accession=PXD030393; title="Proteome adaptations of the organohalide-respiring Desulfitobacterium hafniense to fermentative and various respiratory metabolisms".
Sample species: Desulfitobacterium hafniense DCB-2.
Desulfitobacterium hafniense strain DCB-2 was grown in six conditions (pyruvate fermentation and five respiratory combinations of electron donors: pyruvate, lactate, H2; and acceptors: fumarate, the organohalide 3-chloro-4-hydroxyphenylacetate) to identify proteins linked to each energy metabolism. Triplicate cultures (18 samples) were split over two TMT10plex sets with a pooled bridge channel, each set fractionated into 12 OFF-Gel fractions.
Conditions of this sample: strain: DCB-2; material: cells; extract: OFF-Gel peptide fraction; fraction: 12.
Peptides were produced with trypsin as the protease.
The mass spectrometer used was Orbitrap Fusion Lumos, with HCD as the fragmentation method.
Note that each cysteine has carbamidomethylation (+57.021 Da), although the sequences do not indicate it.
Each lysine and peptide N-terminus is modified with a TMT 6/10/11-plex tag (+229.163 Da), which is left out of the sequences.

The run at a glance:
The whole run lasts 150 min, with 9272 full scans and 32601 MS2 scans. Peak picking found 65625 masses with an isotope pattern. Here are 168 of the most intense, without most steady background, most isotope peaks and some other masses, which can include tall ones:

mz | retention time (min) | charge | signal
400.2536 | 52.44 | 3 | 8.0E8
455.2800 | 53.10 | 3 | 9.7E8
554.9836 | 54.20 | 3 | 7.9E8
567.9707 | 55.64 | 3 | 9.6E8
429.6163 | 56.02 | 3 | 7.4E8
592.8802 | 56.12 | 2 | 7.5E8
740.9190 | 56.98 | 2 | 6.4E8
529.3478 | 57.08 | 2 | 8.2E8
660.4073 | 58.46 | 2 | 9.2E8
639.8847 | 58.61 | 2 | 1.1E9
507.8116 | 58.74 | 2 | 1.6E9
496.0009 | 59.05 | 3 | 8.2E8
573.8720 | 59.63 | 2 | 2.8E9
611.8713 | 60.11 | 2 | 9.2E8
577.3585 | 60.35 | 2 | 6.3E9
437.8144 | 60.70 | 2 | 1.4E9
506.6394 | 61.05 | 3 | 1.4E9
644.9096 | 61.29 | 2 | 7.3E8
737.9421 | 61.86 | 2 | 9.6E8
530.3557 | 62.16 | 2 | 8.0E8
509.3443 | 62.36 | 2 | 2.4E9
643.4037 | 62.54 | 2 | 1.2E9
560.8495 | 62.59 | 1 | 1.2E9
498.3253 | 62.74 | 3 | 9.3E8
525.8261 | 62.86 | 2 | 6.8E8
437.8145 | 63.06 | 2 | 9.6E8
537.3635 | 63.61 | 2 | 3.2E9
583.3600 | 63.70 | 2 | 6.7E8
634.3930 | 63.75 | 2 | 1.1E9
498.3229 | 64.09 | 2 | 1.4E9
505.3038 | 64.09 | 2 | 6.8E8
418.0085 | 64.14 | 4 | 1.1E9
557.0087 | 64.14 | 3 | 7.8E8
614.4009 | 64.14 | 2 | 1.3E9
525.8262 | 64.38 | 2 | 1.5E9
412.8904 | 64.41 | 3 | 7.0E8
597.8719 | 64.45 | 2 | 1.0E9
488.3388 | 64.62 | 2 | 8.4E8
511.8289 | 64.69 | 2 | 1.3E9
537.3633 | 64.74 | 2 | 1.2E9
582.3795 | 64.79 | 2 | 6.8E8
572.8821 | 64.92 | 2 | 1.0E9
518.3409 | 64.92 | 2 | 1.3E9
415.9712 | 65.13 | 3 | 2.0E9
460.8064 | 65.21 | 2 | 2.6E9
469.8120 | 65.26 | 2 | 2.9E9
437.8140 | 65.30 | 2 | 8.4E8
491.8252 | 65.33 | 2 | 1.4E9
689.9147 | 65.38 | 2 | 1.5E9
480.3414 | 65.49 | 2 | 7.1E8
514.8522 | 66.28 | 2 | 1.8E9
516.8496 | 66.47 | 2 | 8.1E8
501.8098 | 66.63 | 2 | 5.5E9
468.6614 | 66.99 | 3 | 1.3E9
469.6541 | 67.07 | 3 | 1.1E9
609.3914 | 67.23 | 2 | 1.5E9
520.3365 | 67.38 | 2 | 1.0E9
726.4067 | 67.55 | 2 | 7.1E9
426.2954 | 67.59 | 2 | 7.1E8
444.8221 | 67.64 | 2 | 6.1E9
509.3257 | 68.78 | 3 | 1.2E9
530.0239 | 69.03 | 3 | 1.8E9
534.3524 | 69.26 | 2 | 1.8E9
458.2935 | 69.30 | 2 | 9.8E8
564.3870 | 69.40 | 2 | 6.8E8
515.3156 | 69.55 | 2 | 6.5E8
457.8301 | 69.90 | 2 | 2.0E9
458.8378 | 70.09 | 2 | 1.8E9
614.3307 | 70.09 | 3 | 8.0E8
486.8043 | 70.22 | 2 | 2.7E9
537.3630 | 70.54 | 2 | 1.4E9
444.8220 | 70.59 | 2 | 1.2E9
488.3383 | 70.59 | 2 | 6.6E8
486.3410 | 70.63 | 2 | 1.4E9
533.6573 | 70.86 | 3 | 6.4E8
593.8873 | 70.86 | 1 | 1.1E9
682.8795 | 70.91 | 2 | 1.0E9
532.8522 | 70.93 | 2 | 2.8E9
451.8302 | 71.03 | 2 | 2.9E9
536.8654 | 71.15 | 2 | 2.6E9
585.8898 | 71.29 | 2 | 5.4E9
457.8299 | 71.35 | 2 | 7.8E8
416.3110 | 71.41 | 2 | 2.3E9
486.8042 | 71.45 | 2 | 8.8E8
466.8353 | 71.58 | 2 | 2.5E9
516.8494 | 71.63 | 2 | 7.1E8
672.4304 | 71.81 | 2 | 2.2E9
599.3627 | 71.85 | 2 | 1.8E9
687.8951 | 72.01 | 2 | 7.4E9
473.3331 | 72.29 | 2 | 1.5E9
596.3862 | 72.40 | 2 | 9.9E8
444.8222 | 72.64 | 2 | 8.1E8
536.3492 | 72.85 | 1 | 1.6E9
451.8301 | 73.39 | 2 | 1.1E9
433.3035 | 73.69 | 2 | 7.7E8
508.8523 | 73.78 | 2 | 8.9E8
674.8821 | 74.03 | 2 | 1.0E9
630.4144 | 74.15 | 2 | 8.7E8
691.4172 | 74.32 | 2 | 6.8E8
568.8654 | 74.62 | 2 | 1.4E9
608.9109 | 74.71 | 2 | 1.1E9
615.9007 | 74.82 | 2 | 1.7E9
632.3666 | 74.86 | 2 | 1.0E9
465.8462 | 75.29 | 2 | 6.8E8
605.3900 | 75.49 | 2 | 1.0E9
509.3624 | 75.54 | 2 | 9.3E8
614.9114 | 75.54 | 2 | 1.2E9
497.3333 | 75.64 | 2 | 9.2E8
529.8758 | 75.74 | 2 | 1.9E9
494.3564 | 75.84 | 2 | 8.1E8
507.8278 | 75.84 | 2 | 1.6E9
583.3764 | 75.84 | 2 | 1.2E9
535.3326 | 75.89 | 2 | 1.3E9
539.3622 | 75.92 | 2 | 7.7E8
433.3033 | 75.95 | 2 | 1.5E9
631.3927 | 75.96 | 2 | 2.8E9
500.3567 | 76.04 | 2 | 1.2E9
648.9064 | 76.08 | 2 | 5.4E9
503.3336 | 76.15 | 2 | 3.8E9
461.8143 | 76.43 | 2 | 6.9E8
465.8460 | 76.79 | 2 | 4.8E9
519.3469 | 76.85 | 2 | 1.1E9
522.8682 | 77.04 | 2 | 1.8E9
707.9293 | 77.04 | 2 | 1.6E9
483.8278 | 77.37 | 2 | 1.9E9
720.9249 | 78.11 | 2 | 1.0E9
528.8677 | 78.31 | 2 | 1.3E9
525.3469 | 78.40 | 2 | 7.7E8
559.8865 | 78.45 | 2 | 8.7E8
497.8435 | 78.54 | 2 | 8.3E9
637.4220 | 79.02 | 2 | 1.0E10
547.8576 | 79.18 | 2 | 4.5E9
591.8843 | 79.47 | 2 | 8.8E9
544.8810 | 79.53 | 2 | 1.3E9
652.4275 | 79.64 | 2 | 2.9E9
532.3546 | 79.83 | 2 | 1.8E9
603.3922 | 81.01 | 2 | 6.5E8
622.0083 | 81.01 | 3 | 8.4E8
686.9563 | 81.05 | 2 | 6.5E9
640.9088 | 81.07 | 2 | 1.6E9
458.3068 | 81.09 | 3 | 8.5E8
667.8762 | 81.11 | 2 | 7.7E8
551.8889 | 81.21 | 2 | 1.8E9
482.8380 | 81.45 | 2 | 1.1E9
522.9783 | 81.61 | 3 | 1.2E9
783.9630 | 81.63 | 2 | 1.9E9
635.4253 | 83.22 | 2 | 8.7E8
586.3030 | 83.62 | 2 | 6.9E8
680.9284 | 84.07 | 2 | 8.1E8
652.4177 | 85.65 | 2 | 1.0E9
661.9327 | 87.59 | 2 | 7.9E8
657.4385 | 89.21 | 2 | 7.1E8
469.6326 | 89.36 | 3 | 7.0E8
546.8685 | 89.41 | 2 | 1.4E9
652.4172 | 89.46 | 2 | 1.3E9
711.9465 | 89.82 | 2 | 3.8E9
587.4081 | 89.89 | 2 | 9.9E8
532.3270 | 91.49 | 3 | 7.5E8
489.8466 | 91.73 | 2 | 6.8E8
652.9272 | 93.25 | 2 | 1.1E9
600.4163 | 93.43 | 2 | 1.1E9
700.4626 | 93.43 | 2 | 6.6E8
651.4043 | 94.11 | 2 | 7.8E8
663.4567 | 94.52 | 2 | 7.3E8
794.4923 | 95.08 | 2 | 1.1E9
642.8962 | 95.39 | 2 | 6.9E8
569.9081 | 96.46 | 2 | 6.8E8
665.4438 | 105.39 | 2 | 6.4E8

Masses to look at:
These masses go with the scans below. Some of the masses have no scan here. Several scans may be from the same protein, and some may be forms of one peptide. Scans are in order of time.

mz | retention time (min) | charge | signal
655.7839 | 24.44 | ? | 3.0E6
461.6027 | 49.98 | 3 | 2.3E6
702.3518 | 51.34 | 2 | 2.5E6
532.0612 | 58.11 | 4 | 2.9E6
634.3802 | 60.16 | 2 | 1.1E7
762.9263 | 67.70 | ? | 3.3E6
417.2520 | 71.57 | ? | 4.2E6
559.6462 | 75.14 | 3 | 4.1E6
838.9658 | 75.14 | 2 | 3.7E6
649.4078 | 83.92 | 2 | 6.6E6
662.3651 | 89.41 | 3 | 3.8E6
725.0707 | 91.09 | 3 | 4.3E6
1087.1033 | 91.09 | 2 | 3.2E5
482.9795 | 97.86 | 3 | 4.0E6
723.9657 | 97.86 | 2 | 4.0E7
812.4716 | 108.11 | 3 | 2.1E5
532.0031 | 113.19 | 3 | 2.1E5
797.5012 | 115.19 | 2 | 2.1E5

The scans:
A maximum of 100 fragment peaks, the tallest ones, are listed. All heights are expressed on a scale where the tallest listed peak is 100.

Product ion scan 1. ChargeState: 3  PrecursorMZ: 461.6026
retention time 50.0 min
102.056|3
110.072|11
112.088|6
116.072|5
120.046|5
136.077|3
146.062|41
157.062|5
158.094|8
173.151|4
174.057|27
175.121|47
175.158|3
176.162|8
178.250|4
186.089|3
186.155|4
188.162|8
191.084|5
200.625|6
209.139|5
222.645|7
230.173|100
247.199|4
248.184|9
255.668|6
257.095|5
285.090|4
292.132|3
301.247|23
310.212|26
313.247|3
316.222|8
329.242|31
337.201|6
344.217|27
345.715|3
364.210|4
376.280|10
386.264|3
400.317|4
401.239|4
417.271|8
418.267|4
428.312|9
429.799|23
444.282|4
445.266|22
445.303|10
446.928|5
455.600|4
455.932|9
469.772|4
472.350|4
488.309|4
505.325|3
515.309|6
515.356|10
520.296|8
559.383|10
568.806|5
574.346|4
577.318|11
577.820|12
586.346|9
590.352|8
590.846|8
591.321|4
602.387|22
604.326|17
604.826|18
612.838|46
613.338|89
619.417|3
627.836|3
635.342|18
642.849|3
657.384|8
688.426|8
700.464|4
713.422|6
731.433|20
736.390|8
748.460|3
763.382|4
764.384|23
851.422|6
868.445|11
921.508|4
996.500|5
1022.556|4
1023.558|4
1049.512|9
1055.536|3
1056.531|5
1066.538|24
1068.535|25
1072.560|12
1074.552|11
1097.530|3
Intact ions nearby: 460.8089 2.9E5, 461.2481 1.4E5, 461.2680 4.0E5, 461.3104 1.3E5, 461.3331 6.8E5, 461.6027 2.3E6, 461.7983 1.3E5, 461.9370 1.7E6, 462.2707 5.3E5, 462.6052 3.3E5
Likeliest peptide: NTW[+3.9949]ESKR
Reliability: highly likely
Fragment matches: 102.056 imm(E), 112.088 imm(R-NH3), 158.094 y1-NH3, 175.121 y1, 230.173 whole tag, 310.212 y3++, 316.222 a1, 344.217 b1, 417.271 a2, 445.266 b2, 455.600 prec-H2O+++, 455.932 prec-NH3+++, 469.772 y5++, 515.356 y2-NH3, 520.296 y6++, 574.346 int. ESK, 602.387 y3-NH3, 619.417 y3, 635.342 b3, 731.433 y4-NH3, 736.390 a4, 748.460 y4, 764.384 b4, 851.422 b5, 921.508 y5-NH3, 1022.556 y6-NH3, 1023.558 y6-NH3 13C

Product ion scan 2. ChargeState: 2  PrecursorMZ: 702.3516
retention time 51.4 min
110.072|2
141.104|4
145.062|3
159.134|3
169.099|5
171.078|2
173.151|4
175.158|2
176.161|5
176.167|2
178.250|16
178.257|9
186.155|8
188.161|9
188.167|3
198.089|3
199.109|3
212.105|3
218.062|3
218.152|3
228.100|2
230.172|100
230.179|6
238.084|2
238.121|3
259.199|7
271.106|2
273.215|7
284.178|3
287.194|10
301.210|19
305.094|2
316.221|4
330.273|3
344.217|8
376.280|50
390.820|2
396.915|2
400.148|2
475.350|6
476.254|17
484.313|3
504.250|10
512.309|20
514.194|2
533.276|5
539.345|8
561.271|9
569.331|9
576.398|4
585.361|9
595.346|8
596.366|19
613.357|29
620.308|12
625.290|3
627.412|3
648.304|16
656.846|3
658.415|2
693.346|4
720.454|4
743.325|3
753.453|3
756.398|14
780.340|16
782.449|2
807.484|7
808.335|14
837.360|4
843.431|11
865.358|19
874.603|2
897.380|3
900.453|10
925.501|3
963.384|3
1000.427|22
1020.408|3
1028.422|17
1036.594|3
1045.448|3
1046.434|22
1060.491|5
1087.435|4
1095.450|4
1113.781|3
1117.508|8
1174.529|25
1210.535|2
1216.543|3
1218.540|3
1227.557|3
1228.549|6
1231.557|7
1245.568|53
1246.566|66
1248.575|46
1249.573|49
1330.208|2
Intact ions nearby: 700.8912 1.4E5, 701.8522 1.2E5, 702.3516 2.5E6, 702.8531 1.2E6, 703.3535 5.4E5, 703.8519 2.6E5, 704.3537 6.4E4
Likeliest peptide: GGCGSCGYK
Reliability: almost certain
Fragment matches: 230.172 whole tag, 259.199 a1, 287.194 b1, 305.094 int. CGS, 316.221 a2, 344.217 b2, 376.280 y1, 476.254 a3, 504.250 b3, 533.276 a4, 539.345 y2, 561.271 b4, 596.366 y3, 620.308 a5, 648.304 b5, 693.346 prec-H2O++, 756.398 y4, 780.340 a6, 808.335 b6, 837.360 a7, 843.431 y5, 865.358 b7, 900.453 y6, 1000.427 a8, 1028.422 b8, 1060.491 y7, 1117.508 y8

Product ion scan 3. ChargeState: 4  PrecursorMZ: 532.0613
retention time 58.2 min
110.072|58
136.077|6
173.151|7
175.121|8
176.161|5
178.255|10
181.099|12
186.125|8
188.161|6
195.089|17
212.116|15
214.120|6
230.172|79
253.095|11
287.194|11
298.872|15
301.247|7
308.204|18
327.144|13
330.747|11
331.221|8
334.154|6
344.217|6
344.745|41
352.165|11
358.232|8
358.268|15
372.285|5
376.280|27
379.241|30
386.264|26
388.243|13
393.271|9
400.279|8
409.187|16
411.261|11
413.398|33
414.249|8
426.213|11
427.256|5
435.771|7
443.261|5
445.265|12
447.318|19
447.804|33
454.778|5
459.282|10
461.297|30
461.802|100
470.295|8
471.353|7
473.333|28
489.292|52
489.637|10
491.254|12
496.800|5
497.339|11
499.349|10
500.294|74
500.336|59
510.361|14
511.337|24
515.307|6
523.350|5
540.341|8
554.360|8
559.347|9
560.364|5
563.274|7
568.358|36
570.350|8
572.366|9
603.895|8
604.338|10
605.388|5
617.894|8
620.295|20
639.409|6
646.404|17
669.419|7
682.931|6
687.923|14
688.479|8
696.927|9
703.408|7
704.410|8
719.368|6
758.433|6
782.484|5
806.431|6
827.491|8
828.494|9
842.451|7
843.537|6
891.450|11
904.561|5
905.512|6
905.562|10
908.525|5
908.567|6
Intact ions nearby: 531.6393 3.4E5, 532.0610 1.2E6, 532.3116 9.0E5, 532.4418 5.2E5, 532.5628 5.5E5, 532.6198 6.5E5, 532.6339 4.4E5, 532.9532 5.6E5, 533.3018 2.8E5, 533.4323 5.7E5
Likeliest peptide: no peptide assigned

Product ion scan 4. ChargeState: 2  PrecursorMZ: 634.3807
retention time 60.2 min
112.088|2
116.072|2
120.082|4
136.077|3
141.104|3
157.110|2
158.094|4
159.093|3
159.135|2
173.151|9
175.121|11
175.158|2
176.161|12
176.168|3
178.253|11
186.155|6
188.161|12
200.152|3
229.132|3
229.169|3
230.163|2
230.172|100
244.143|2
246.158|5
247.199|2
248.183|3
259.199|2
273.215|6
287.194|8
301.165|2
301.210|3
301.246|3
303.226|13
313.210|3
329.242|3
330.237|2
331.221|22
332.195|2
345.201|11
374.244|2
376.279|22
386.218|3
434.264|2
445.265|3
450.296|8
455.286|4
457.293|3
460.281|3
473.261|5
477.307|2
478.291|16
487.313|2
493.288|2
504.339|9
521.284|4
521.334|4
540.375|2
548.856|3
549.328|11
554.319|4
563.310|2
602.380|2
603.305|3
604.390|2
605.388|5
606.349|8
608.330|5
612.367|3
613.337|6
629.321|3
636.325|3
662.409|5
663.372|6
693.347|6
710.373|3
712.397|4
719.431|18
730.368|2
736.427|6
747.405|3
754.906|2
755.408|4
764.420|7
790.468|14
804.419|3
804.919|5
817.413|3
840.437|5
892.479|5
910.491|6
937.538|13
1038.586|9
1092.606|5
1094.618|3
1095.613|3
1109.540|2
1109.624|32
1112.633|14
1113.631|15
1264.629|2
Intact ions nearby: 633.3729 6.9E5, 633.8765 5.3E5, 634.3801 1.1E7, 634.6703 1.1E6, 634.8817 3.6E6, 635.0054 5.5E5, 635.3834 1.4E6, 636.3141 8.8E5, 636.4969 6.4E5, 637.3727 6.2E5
Likeliest peptide: TFAGGTQK
Reliability: almost certain
Fragment matches: 120.082 imm(F), 230.172 whole tag, 303.226 a1, 331.221 b1, 376.279 y1, 450.296 a2, 460.281 b2-H2O, 478.291 b2, 487.313 y2-NH3, 504.339 y2, 521.334 a3, 549.328 b3, 605.388 y3, 606.349 b4, 662.409 y4, 663.372 b5, 719.431 y5, 736.427 a6, 764.420 b6, 790.468 y6, 892.479 b7, 937.538 y7

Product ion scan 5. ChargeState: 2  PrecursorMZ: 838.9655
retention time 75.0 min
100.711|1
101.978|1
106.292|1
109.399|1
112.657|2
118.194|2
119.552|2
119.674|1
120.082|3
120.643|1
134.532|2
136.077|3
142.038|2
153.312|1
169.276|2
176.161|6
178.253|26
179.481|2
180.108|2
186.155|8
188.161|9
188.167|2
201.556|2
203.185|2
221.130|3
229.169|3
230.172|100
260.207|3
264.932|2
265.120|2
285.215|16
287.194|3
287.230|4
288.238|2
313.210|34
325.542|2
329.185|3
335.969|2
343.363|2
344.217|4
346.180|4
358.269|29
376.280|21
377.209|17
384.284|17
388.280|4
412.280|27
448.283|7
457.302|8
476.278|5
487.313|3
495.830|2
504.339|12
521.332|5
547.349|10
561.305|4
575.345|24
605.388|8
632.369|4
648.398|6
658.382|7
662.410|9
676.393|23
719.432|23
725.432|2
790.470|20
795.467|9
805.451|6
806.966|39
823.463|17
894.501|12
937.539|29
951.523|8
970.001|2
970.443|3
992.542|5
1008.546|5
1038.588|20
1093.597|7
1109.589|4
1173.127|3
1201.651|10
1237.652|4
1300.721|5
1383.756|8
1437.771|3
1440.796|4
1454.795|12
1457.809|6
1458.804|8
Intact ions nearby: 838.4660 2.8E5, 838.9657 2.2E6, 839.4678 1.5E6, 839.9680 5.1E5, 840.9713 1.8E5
Relative to scan 4, this peptide measures about 409.17 Da heavier. Recurring here: scan 4's y1, y2, y3, y4, y5, y6 and y7.
Likeliest peptide: M[+15.9949]VYTFAGGTQK
Reliability: almost certain
Fragment matches: 120.082 imm(F), 136.077 imm(Y), 230.172 whole tag, 358.269 y1-H2O, 376.280 y1, 377.209 b1, 412.280 b2-CH4SO, 448.283 a2, 476.278 b2, 487.313 y2-NH3, 504.339 y2, 575.345 b3-CH4SO, 605.388 y3, 662.410 y4, 676.393 b4-CH4SO, 719.432 y5, 790.470 y6, 806.966 prec-CH4SO++, 823.463 b5-CH4SO, 894.501 b6-CH4SO, 937.539 y7, 951.523 b7-CH4SO, 1008.546 b8-CH4SO, 1038.588 y8, 1109.589 b9-CH4SO, 1201.651 y9, 1237.652 b10-CH4SO, 1300.721 y10

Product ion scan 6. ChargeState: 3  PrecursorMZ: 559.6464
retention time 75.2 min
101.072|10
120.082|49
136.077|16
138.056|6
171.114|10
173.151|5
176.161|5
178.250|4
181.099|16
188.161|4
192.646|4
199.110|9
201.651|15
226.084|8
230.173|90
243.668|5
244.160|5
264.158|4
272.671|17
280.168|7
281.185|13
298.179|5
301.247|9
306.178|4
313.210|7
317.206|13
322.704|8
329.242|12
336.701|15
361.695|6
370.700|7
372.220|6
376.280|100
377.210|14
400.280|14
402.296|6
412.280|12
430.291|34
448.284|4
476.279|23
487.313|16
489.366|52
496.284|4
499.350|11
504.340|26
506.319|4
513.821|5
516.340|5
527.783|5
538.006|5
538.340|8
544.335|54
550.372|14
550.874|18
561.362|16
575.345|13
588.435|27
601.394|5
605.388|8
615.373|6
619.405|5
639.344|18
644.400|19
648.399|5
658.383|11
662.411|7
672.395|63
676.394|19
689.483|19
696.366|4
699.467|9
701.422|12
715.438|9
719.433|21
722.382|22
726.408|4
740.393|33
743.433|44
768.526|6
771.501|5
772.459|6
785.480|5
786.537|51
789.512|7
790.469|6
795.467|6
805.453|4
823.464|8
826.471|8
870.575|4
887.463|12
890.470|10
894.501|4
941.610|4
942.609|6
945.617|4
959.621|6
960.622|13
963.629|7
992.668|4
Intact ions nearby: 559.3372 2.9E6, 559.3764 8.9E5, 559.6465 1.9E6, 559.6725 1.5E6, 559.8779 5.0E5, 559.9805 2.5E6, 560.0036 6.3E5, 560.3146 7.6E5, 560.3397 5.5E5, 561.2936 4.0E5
Same neutral mass as scan 5, in a different charge state and at about the same time. Recurring here: that scan's b1, b2, y1, y2, y3, y4, y5 and y6.
Likeliest peptide: M[+15.9949]VYTFAGGTQK
Reliability: almost certain
Fragment matches: 101.072 imm(Q), 120.082 imm(F), 136.077 imm(Y), 230.173 whole tag, 244.160 y2-NH3++, 322.704 y4-H2O++, 376.280 y1, 377.210 b1, 412.280 b2-CH4SO, 448.284 a2, 476.279 b2, 487.313 y2-NH3, 504.340 y2, 575.345 b3-CH4SO, 605.388 y3, 639.344 b3, 644.400 y4-H2O, 662.411 y4, 676.394 b4-CH4SO, 701.422 y5-H2O, 719.433 y5, 722.382 b4-H2O, 740.393 b4, 772.459 y6-H2O, 790.469 y6, 823.464 b5-CH4SO, 887.463 b5, 894.501 b6-CH4SO

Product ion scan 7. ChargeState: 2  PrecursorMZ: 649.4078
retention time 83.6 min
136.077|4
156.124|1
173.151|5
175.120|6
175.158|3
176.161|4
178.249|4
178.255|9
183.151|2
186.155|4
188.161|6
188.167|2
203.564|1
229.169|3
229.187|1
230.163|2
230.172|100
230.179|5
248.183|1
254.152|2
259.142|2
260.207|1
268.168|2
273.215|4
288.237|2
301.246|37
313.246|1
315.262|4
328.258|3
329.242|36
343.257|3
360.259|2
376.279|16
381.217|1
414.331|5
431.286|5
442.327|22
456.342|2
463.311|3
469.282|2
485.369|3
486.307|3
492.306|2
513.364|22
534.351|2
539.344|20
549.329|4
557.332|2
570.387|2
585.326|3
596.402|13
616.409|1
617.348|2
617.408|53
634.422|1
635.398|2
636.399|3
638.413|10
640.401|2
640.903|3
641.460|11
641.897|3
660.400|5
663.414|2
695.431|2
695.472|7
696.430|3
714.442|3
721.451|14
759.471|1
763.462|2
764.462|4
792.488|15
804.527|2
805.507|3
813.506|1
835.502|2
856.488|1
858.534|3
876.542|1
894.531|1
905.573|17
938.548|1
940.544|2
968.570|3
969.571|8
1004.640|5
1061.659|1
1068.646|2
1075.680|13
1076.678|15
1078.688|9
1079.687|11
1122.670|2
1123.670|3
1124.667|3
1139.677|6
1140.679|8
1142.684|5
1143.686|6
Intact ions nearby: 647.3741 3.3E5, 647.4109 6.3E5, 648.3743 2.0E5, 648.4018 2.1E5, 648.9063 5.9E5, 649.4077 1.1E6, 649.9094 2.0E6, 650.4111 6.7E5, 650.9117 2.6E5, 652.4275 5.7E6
Likeliest peptide: VLAM[+15.9949]VYK
Reliability: almost certain
Fragment matches: 136.077 imm(Y), 230.172 whole tag, 301.246 a1, 329.242 b1, 376.279 y1, 414.331 a2, 442.327 b2, 485.369 a3, 513.364 b3, 539.344 y2, 596.402 b4-CH4SO, 617.408 prec-CH4SO++, 638.413 y3, 640.401 prec-H2O++, 640.903 prec-H2O++ 13C, 660.400 b4, 695.472 b5-CH4SO, 721.451 y4-CH4SO, 759.471 b5, 792.488 y5-CH4SO, 856.488 y5, 858.534 b6-CH4SO, 905.573 y6-CH4SO, 969.571 y6

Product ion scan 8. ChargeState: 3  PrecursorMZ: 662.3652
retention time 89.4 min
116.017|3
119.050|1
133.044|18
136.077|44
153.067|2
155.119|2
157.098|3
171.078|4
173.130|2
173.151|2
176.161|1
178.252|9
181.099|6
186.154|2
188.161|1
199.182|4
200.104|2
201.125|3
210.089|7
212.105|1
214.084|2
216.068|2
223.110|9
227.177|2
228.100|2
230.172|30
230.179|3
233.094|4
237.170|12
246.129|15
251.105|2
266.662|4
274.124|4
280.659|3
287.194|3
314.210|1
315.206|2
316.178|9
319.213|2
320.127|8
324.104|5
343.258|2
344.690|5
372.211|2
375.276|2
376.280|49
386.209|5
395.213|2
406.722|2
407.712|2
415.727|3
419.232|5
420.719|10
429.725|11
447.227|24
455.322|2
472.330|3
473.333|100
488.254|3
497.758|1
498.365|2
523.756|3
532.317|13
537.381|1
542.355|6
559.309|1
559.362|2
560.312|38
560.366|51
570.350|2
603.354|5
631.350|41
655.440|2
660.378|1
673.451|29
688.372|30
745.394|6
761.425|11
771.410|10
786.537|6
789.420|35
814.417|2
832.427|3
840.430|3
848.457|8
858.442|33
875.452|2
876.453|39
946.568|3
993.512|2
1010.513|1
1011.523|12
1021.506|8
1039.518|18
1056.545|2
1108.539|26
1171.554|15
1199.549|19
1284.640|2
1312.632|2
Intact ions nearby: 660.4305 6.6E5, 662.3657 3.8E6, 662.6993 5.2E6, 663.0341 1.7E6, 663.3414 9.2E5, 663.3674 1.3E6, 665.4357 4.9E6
Likeliest peptide: GCLAGTSYCIISPK
Reliability: almost certain
Fragment matches: 133.044 imm(C(cam)), 136.077 imm(Y), 173.130 int. IS-CO, 199.182 int. II-CO, 201.125 int. IS, 223.110 int. SY-CO, 227.177 int. II, 230.172 whole tag, 233.094 int. SY-H2O, 237.170 y2++, 246.129 int. CL-CO, 251.105 int. SY, 274.124 int. CL, 287.194 b1, 314.210 int. IIS, 324.104 int. YC, 376.280 y1, 419.232 a2, 447.227 b2, 455.322 y2-H2O, 473.333 y2, 532.317 a3, 542.355 y3-H2O, 560.312 b3, 560.366 y3, 603.354 a4, 631.350 b4, 655.440 y4-H2O, 660.378 a5, 673.451 y4, 688.372 b5, 761.425 y12-NH3++, 771.410 b6-H2O, 786.537 y5, 789.420 b6, 848.457 a7, 858.442 b7-H2O, 876.453 b7, 946.568 y6, 1011.523 a8, 1021.506 b8-H2O, 1039.518 b8, 1171.554 a9, 1199.549 b9, 1284.640 a10, 1312.632 b10

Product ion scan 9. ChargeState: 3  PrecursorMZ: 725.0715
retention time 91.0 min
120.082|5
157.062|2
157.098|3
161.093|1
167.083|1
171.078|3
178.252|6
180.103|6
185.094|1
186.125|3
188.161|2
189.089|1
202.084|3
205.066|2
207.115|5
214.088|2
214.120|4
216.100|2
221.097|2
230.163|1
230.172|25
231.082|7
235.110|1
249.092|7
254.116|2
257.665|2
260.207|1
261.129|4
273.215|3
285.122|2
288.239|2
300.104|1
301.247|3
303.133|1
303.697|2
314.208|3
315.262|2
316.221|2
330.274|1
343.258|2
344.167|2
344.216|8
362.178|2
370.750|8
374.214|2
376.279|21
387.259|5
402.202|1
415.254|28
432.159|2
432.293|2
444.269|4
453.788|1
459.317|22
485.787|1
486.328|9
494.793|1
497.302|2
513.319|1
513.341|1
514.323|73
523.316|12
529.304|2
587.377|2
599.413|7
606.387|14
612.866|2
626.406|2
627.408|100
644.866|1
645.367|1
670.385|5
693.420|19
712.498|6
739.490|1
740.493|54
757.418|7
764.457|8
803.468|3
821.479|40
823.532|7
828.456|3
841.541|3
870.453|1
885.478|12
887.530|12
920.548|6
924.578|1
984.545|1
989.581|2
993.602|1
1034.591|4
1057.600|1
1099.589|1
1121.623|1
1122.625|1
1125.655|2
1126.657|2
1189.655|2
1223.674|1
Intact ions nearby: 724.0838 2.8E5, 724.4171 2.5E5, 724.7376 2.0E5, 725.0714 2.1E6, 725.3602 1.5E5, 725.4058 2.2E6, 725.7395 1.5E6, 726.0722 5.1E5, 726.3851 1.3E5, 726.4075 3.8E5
Likeliest peptide: NAVIIM[+15.9949]TSNVGASFM[+15.9949]K
Reliability: almost certain
Fragment matches: 120.082 imm(F), 157.098 int. VG, 161.093 int. TS-CO, 171.078 int. TS-H2O, 186.125 int. NV-CO, 189.089 int. TS, 202.084 int. SN, 207.115 int. SF-CO, 214.120 int. NV, 216.100 int. GAS, 221.097 int. M[+15.9949]T-CO, 230.172 whole tag, 231.082 int. M[+15.9949]T-H2O, 235.110 int. SF, 249.092 int. M[+15.9949]T, 261.129 int. IM[+15.9949], 285.122 int. TSN-H2O, 303.133 int. TSN, 316.221 a1, 344.167 int. IM[+15.9949]T-H2O, 344.216 b1, 362.178 int. IM[+15.9949]T, 374.214 int. IIM[+15.9949], 376.279 y1, 387.259 a2, 402.202 int. TSNV, 415.254 b2, 459.317 y2-CH4SO, 486.328 a3, 497.302 b3-NH3, 514.323 b3, 523.316 y2, 599.413 a4, 606.387 y3-CH4SO, 627.408 b4, 670.385 y3, 693.420 y4-CH4SO, 712.498 a5, 740.493 b5, 757.418 y4, 764.457 y5-CH4SO, 821.479 y6-CH4SO, 823.532 b6-CH4SO, 828.456 y5, 885.478 y6, 887.530 b6, 920.548 y7-CH4SO, 924.578 b7-CH4SO, 984.545 y7, 1034.591 y8-CH4SO, 1057.600 b8-H2O, 1121.623 y9-CH4SO, 1122.625 y9-CH4SO 13C, 1125.655 b9-CH4SO, 1126.657 b9-CH4SO 13C, 1189.655 b9

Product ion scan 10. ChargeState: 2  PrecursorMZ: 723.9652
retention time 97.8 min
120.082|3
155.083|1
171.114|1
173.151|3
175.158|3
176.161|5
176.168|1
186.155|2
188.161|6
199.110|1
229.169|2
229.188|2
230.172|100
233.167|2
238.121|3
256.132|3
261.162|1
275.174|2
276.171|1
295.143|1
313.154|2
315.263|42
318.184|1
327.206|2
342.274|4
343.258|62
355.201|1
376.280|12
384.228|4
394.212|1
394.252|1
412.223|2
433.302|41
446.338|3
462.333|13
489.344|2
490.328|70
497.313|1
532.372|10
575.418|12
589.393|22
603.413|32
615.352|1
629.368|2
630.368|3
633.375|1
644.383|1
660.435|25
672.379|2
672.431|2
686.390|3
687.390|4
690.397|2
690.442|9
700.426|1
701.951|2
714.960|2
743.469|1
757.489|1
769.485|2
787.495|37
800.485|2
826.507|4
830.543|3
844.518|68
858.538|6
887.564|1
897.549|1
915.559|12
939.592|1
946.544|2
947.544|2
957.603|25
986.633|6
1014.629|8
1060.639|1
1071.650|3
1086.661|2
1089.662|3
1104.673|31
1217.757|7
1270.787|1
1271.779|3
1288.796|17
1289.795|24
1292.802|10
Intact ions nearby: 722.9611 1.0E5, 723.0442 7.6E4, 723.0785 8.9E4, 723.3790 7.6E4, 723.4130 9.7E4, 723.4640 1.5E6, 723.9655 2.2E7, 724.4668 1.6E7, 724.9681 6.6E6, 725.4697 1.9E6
Likeliest peptide: IFLGPTGVGK
Reliability: more likely than not
Runners-up: LFLGPTGVGK [less likely]
Leucine and isoleucine cannot be told apart here.
Fragment matches, assuming the first: 120.082 imm(F), 155.083 int. GP, 171.114 int. LG, 199.110 int. PT, 230.172 whole tag, 233.167 int. FL-CO, 238.121 int. GPT-H2O, 256.132 int. GPT, 261.162 int. FL, 313.154 int. GPTG, 315.263 a1, 318.184 int. FLG, 343.258 b1, 355.201 int. PTGV, 376.280 y1, 394.252 y6++, 412.223 int. PTGVG, 433.302 y2, 462.333 a2, 490.328 b2, 532.372 y3, 575.418 a3, 589.393 y4, 603.413 b3, 660.435 b4, 672.431 y5-H2O, 690.442 y5, 714.960 prec-H2O++, 757.489 b5, 769.485 y6-H2O, 787.495 y6, 826.507 y7-H2O, 830.543 a6, 844.518 y7, 858.538 b6, 887.564 a7, 897.549 b7-H2O, 915.559 b7, 939.592 y8-H2O, 957.603 y8, 986.633 a8, 1014.629 b8, 1071.650 b9, 1086.661 y9-H2O, 1104.673 y9

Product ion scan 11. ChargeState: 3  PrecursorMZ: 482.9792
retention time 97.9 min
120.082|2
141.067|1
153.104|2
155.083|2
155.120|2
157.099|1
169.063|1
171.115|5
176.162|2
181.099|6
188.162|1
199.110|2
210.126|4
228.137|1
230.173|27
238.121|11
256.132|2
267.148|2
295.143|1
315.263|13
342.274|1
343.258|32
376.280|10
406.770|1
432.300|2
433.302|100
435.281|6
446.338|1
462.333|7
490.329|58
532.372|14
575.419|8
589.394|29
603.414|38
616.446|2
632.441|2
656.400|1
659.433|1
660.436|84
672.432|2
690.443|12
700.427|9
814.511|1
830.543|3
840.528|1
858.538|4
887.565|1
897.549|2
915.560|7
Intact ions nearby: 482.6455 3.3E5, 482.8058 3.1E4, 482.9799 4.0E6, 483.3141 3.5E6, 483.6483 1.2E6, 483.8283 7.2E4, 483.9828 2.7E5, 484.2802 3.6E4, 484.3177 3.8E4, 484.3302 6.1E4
Likeliest peptide: IFLGPTGVGK
Reliability: more likely than not
Runners-up: LFLGPTGVGK [less likely]
Leucine and isoleucine cannot be told apart here.
Fragment matches, assuming the first: 120.082 imm(F), 155.083 int. GP, 157.099 int. GV, 171.115 int. LG, 181.099 int. PT-H2O, 199.110 int. PT, 230.173 whole tag, 238.121 int. GPT-H2O, 256.132 int. GPT, 315.263 a1, 343.258 b1, 376.280 y1, 433.302 y2, 462.333 a2, 490.329 b2, 532.372 y3, 575.419 a3, 589.394 y4, 603.414 b3, 632.441 a4, 660.436 b4, 672.432 y5-H2O, 690.443 y5, 830.543 a6, 840.528 b6-H2O, 858.538 b6, 887.565 a7, 897.549 b7-H2O, 915.560 b7

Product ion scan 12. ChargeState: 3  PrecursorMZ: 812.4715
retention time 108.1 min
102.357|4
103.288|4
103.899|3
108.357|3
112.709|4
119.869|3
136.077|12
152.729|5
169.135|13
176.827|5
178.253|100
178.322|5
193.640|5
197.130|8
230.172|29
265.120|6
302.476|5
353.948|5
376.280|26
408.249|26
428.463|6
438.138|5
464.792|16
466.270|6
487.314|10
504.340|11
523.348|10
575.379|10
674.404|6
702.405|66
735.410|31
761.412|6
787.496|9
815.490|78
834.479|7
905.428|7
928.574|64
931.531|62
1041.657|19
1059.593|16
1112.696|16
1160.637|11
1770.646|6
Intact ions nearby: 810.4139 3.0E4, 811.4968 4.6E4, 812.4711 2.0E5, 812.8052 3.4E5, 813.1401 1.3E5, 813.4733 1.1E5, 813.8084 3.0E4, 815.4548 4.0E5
Likeliest peptide: TVGTNLLLAYTGAPVCAQK
Reliability: almost certain
Fragment matches: 136.077 imm(Y), 169.135 int. PV-CO, 197.130 int. PV, 230.172 whole tag, 265.120 int. YT, 376.280 y1, 466.270 y6++, 487.314 b3, 504.340 y2, 575.379 y3, 702.405 b5, 735.410 y4, 787.496 a6, 815.490 b6, 834.479 y5, 928.574 b7, 931.531 y6, 1041.657 b8, 1059.593 y8, 1112.696 b9, 1160.637 y9

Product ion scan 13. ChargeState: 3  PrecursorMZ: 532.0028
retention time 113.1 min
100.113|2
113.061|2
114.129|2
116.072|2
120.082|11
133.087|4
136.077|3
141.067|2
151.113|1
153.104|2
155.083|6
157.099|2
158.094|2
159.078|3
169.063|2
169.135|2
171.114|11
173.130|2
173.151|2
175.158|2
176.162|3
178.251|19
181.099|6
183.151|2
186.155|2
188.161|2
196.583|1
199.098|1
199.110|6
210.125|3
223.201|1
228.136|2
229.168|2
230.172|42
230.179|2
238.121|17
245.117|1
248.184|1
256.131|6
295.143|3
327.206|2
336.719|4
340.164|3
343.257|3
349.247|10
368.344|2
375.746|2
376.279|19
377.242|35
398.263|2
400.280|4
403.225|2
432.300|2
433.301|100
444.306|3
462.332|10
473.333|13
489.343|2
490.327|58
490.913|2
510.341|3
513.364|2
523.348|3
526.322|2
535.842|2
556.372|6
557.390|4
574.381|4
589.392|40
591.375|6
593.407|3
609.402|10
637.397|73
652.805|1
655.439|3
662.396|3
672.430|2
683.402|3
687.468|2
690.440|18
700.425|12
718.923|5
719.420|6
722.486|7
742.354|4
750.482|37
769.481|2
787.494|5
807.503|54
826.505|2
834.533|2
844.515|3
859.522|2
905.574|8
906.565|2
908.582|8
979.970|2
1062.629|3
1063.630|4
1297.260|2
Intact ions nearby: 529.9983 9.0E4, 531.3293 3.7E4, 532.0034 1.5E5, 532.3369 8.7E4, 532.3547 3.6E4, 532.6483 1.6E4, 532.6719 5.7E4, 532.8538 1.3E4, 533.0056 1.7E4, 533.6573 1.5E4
Likeliest peptide: FIFLGPTGVGK
Reliability: more likely than not
Runners-up: FLFLGPTGVGK [less likely]
Leucine and isoleucine cannot be told apart here.
Fragment matches, assuming the first: 120.082 imm(F), 141.067 int. TG-H2O, 155.083 int. GP, 157.099 int. GV, 159.078 int. TG, 171.114 int. LG, 181.099 int. PT-H2O, 199.110 int. PT, 230.172 whole tag, 238.121 int. GPT-H2O, 256.131 int. GPT, 336.719 y5-H2O++, 349.247 a1, 376.279 y1, 377.242 b1, 433.301 y2, 462.332 a2, 490.327 b2, 526.322 prec-NH3+++, 589.392 y4, 609.402 a3, 637.397 b3, 672.430 y5-H2O, 690.440 y5, 722.486 a4, 750.482 b4, 769.481 y6-H2O, 787.494 y6, 807.503 b5, 826.505 y7-H2O, 844.515 y7, 1062.629 b8, 1063.630 b8 13C

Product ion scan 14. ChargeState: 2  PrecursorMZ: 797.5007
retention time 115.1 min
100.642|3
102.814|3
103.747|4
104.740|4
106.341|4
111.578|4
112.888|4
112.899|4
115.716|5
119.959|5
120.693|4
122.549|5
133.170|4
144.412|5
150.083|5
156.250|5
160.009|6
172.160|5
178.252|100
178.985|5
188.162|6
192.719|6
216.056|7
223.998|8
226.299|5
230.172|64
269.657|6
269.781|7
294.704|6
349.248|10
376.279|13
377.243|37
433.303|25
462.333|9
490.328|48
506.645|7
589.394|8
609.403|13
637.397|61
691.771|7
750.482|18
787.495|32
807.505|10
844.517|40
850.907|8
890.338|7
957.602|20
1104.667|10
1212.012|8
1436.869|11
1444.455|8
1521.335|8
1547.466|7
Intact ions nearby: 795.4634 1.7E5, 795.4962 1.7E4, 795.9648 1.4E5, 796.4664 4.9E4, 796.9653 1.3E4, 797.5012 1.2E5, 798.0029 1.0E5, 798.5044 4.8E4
Likeliest peptide: FIFLGPTGVGK
Reliability: more likely than not
Runners-up: FLFLGPTGVGK [less likely]
Leucine and isoleucine cannot be told apart here.
Fragment matches, assuming the first: 230.172 whole tag, 349.248 a1, 376.279 y1, 377.243 b1, 433.303 y2, 462.333 a2, 490.328 b2, 589.394 y4, 609.403 a3, 637.397 b3, 750.482 b4, 787.495 y6, 807.505 b5, 844.517 y7, 957.602 y8, 1104.667 y9

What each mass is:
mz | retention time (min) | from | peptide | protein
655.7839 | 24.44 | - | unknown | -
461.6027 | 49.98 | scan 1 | NTW[+3.9949]ESKR | ATPase AAA-2 domain protein (B8G1T3)
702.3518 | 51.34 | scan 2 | GGCGSCGYK | Radical SAM domain protein (B8G2L8)
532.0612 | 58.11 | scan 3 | unknown | -
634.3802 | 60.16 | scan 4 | TFAGGTQK | Probable butyrate:acetyl-CoA coenzyme A-transferase (B8FWN2)
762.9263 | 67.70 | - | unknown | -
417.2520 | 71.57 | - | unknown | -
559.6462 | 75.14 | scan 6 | M[+15.9949]VYTFAGGTQK | Probable butyrate:acetyl-CoA coenzyme A-transferase (B8FWN2)
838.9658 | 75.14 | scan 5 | M[+15.9949]VYTFAGGTQK | Probable butyrate:acetyl-CoA coenzyme A-transferase (B8FWN2)
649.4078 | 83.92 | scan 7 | VLAM[+15.9949]VYK | DNA mismatch repair protein MutS domain protein (B8FQS5)
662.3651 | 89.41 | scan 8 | GCLAGTSYCIISPK | Radical SAM domain protein (B8G2L8)
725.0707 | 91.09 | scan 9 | NAVIIM[+15.9949]TSNVGASFM[+15.9949]K | ATPase AAA-2 domain protein (B8G1T3)
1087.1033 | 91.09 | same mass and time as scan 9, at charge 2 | NAVIIM[+15.9949]TSNVGASFM[+15.9949]K | ATPase AAA-2 domain protein (B8G1T3)
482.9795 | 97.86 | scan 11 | IFLGPTGVGK (I or L uncertain) | ATPase AAA-2 domain protein (B8G1T3)
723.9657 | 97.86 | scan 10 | IFLGPTGVGK (I or L uncertain) | ATPase AAA-2 domain protein (B8G1T3)
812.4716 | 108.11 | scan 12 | TVGTNLLLAYTGAPVCAQK | DNA mismatch repair protein MutS domain protein (B8FQS5)
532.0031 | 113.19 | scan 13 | FIFLGPTGVGK (I or L uncertain) | ATPase AAA-2 domain protein (B8G1T3)
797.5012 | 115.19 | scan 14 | FIFLGPTGVGK (I or L uncertain) | ATPase AAA-2 domain protein (B8G1T3)

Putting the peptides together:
- Scans 1, 9, 10, 11, 13 and 14: 4 peptides of ATPase AAA-2 domain protein (Dhaf_0389, B8G1T3). These scans cover residues 466-472, 549-559 and 659-674 of its 826 residues.
- Scans 2 and 8: 2 peptides of Radical SAM domain protein (Dhaf_3350, B8G2L8). These scans cover residues 236-249 and 290-298 of its 332 residues.
- Scans 4, 5 and 6: 2 peptides of Probable butyrate:acetyl-CoA coenzyme A-transferase (Dhaf_4529, B8FWN2). These scans cover residues 272-282 of its 446 residues.
- Scans 7 and 12: 2 peptides of DNA mismatch repair protein MutS domain protein (Dhaf_3595, B8FQS5). These scans cover residues 264-270 and 446-464 of its 607 residues.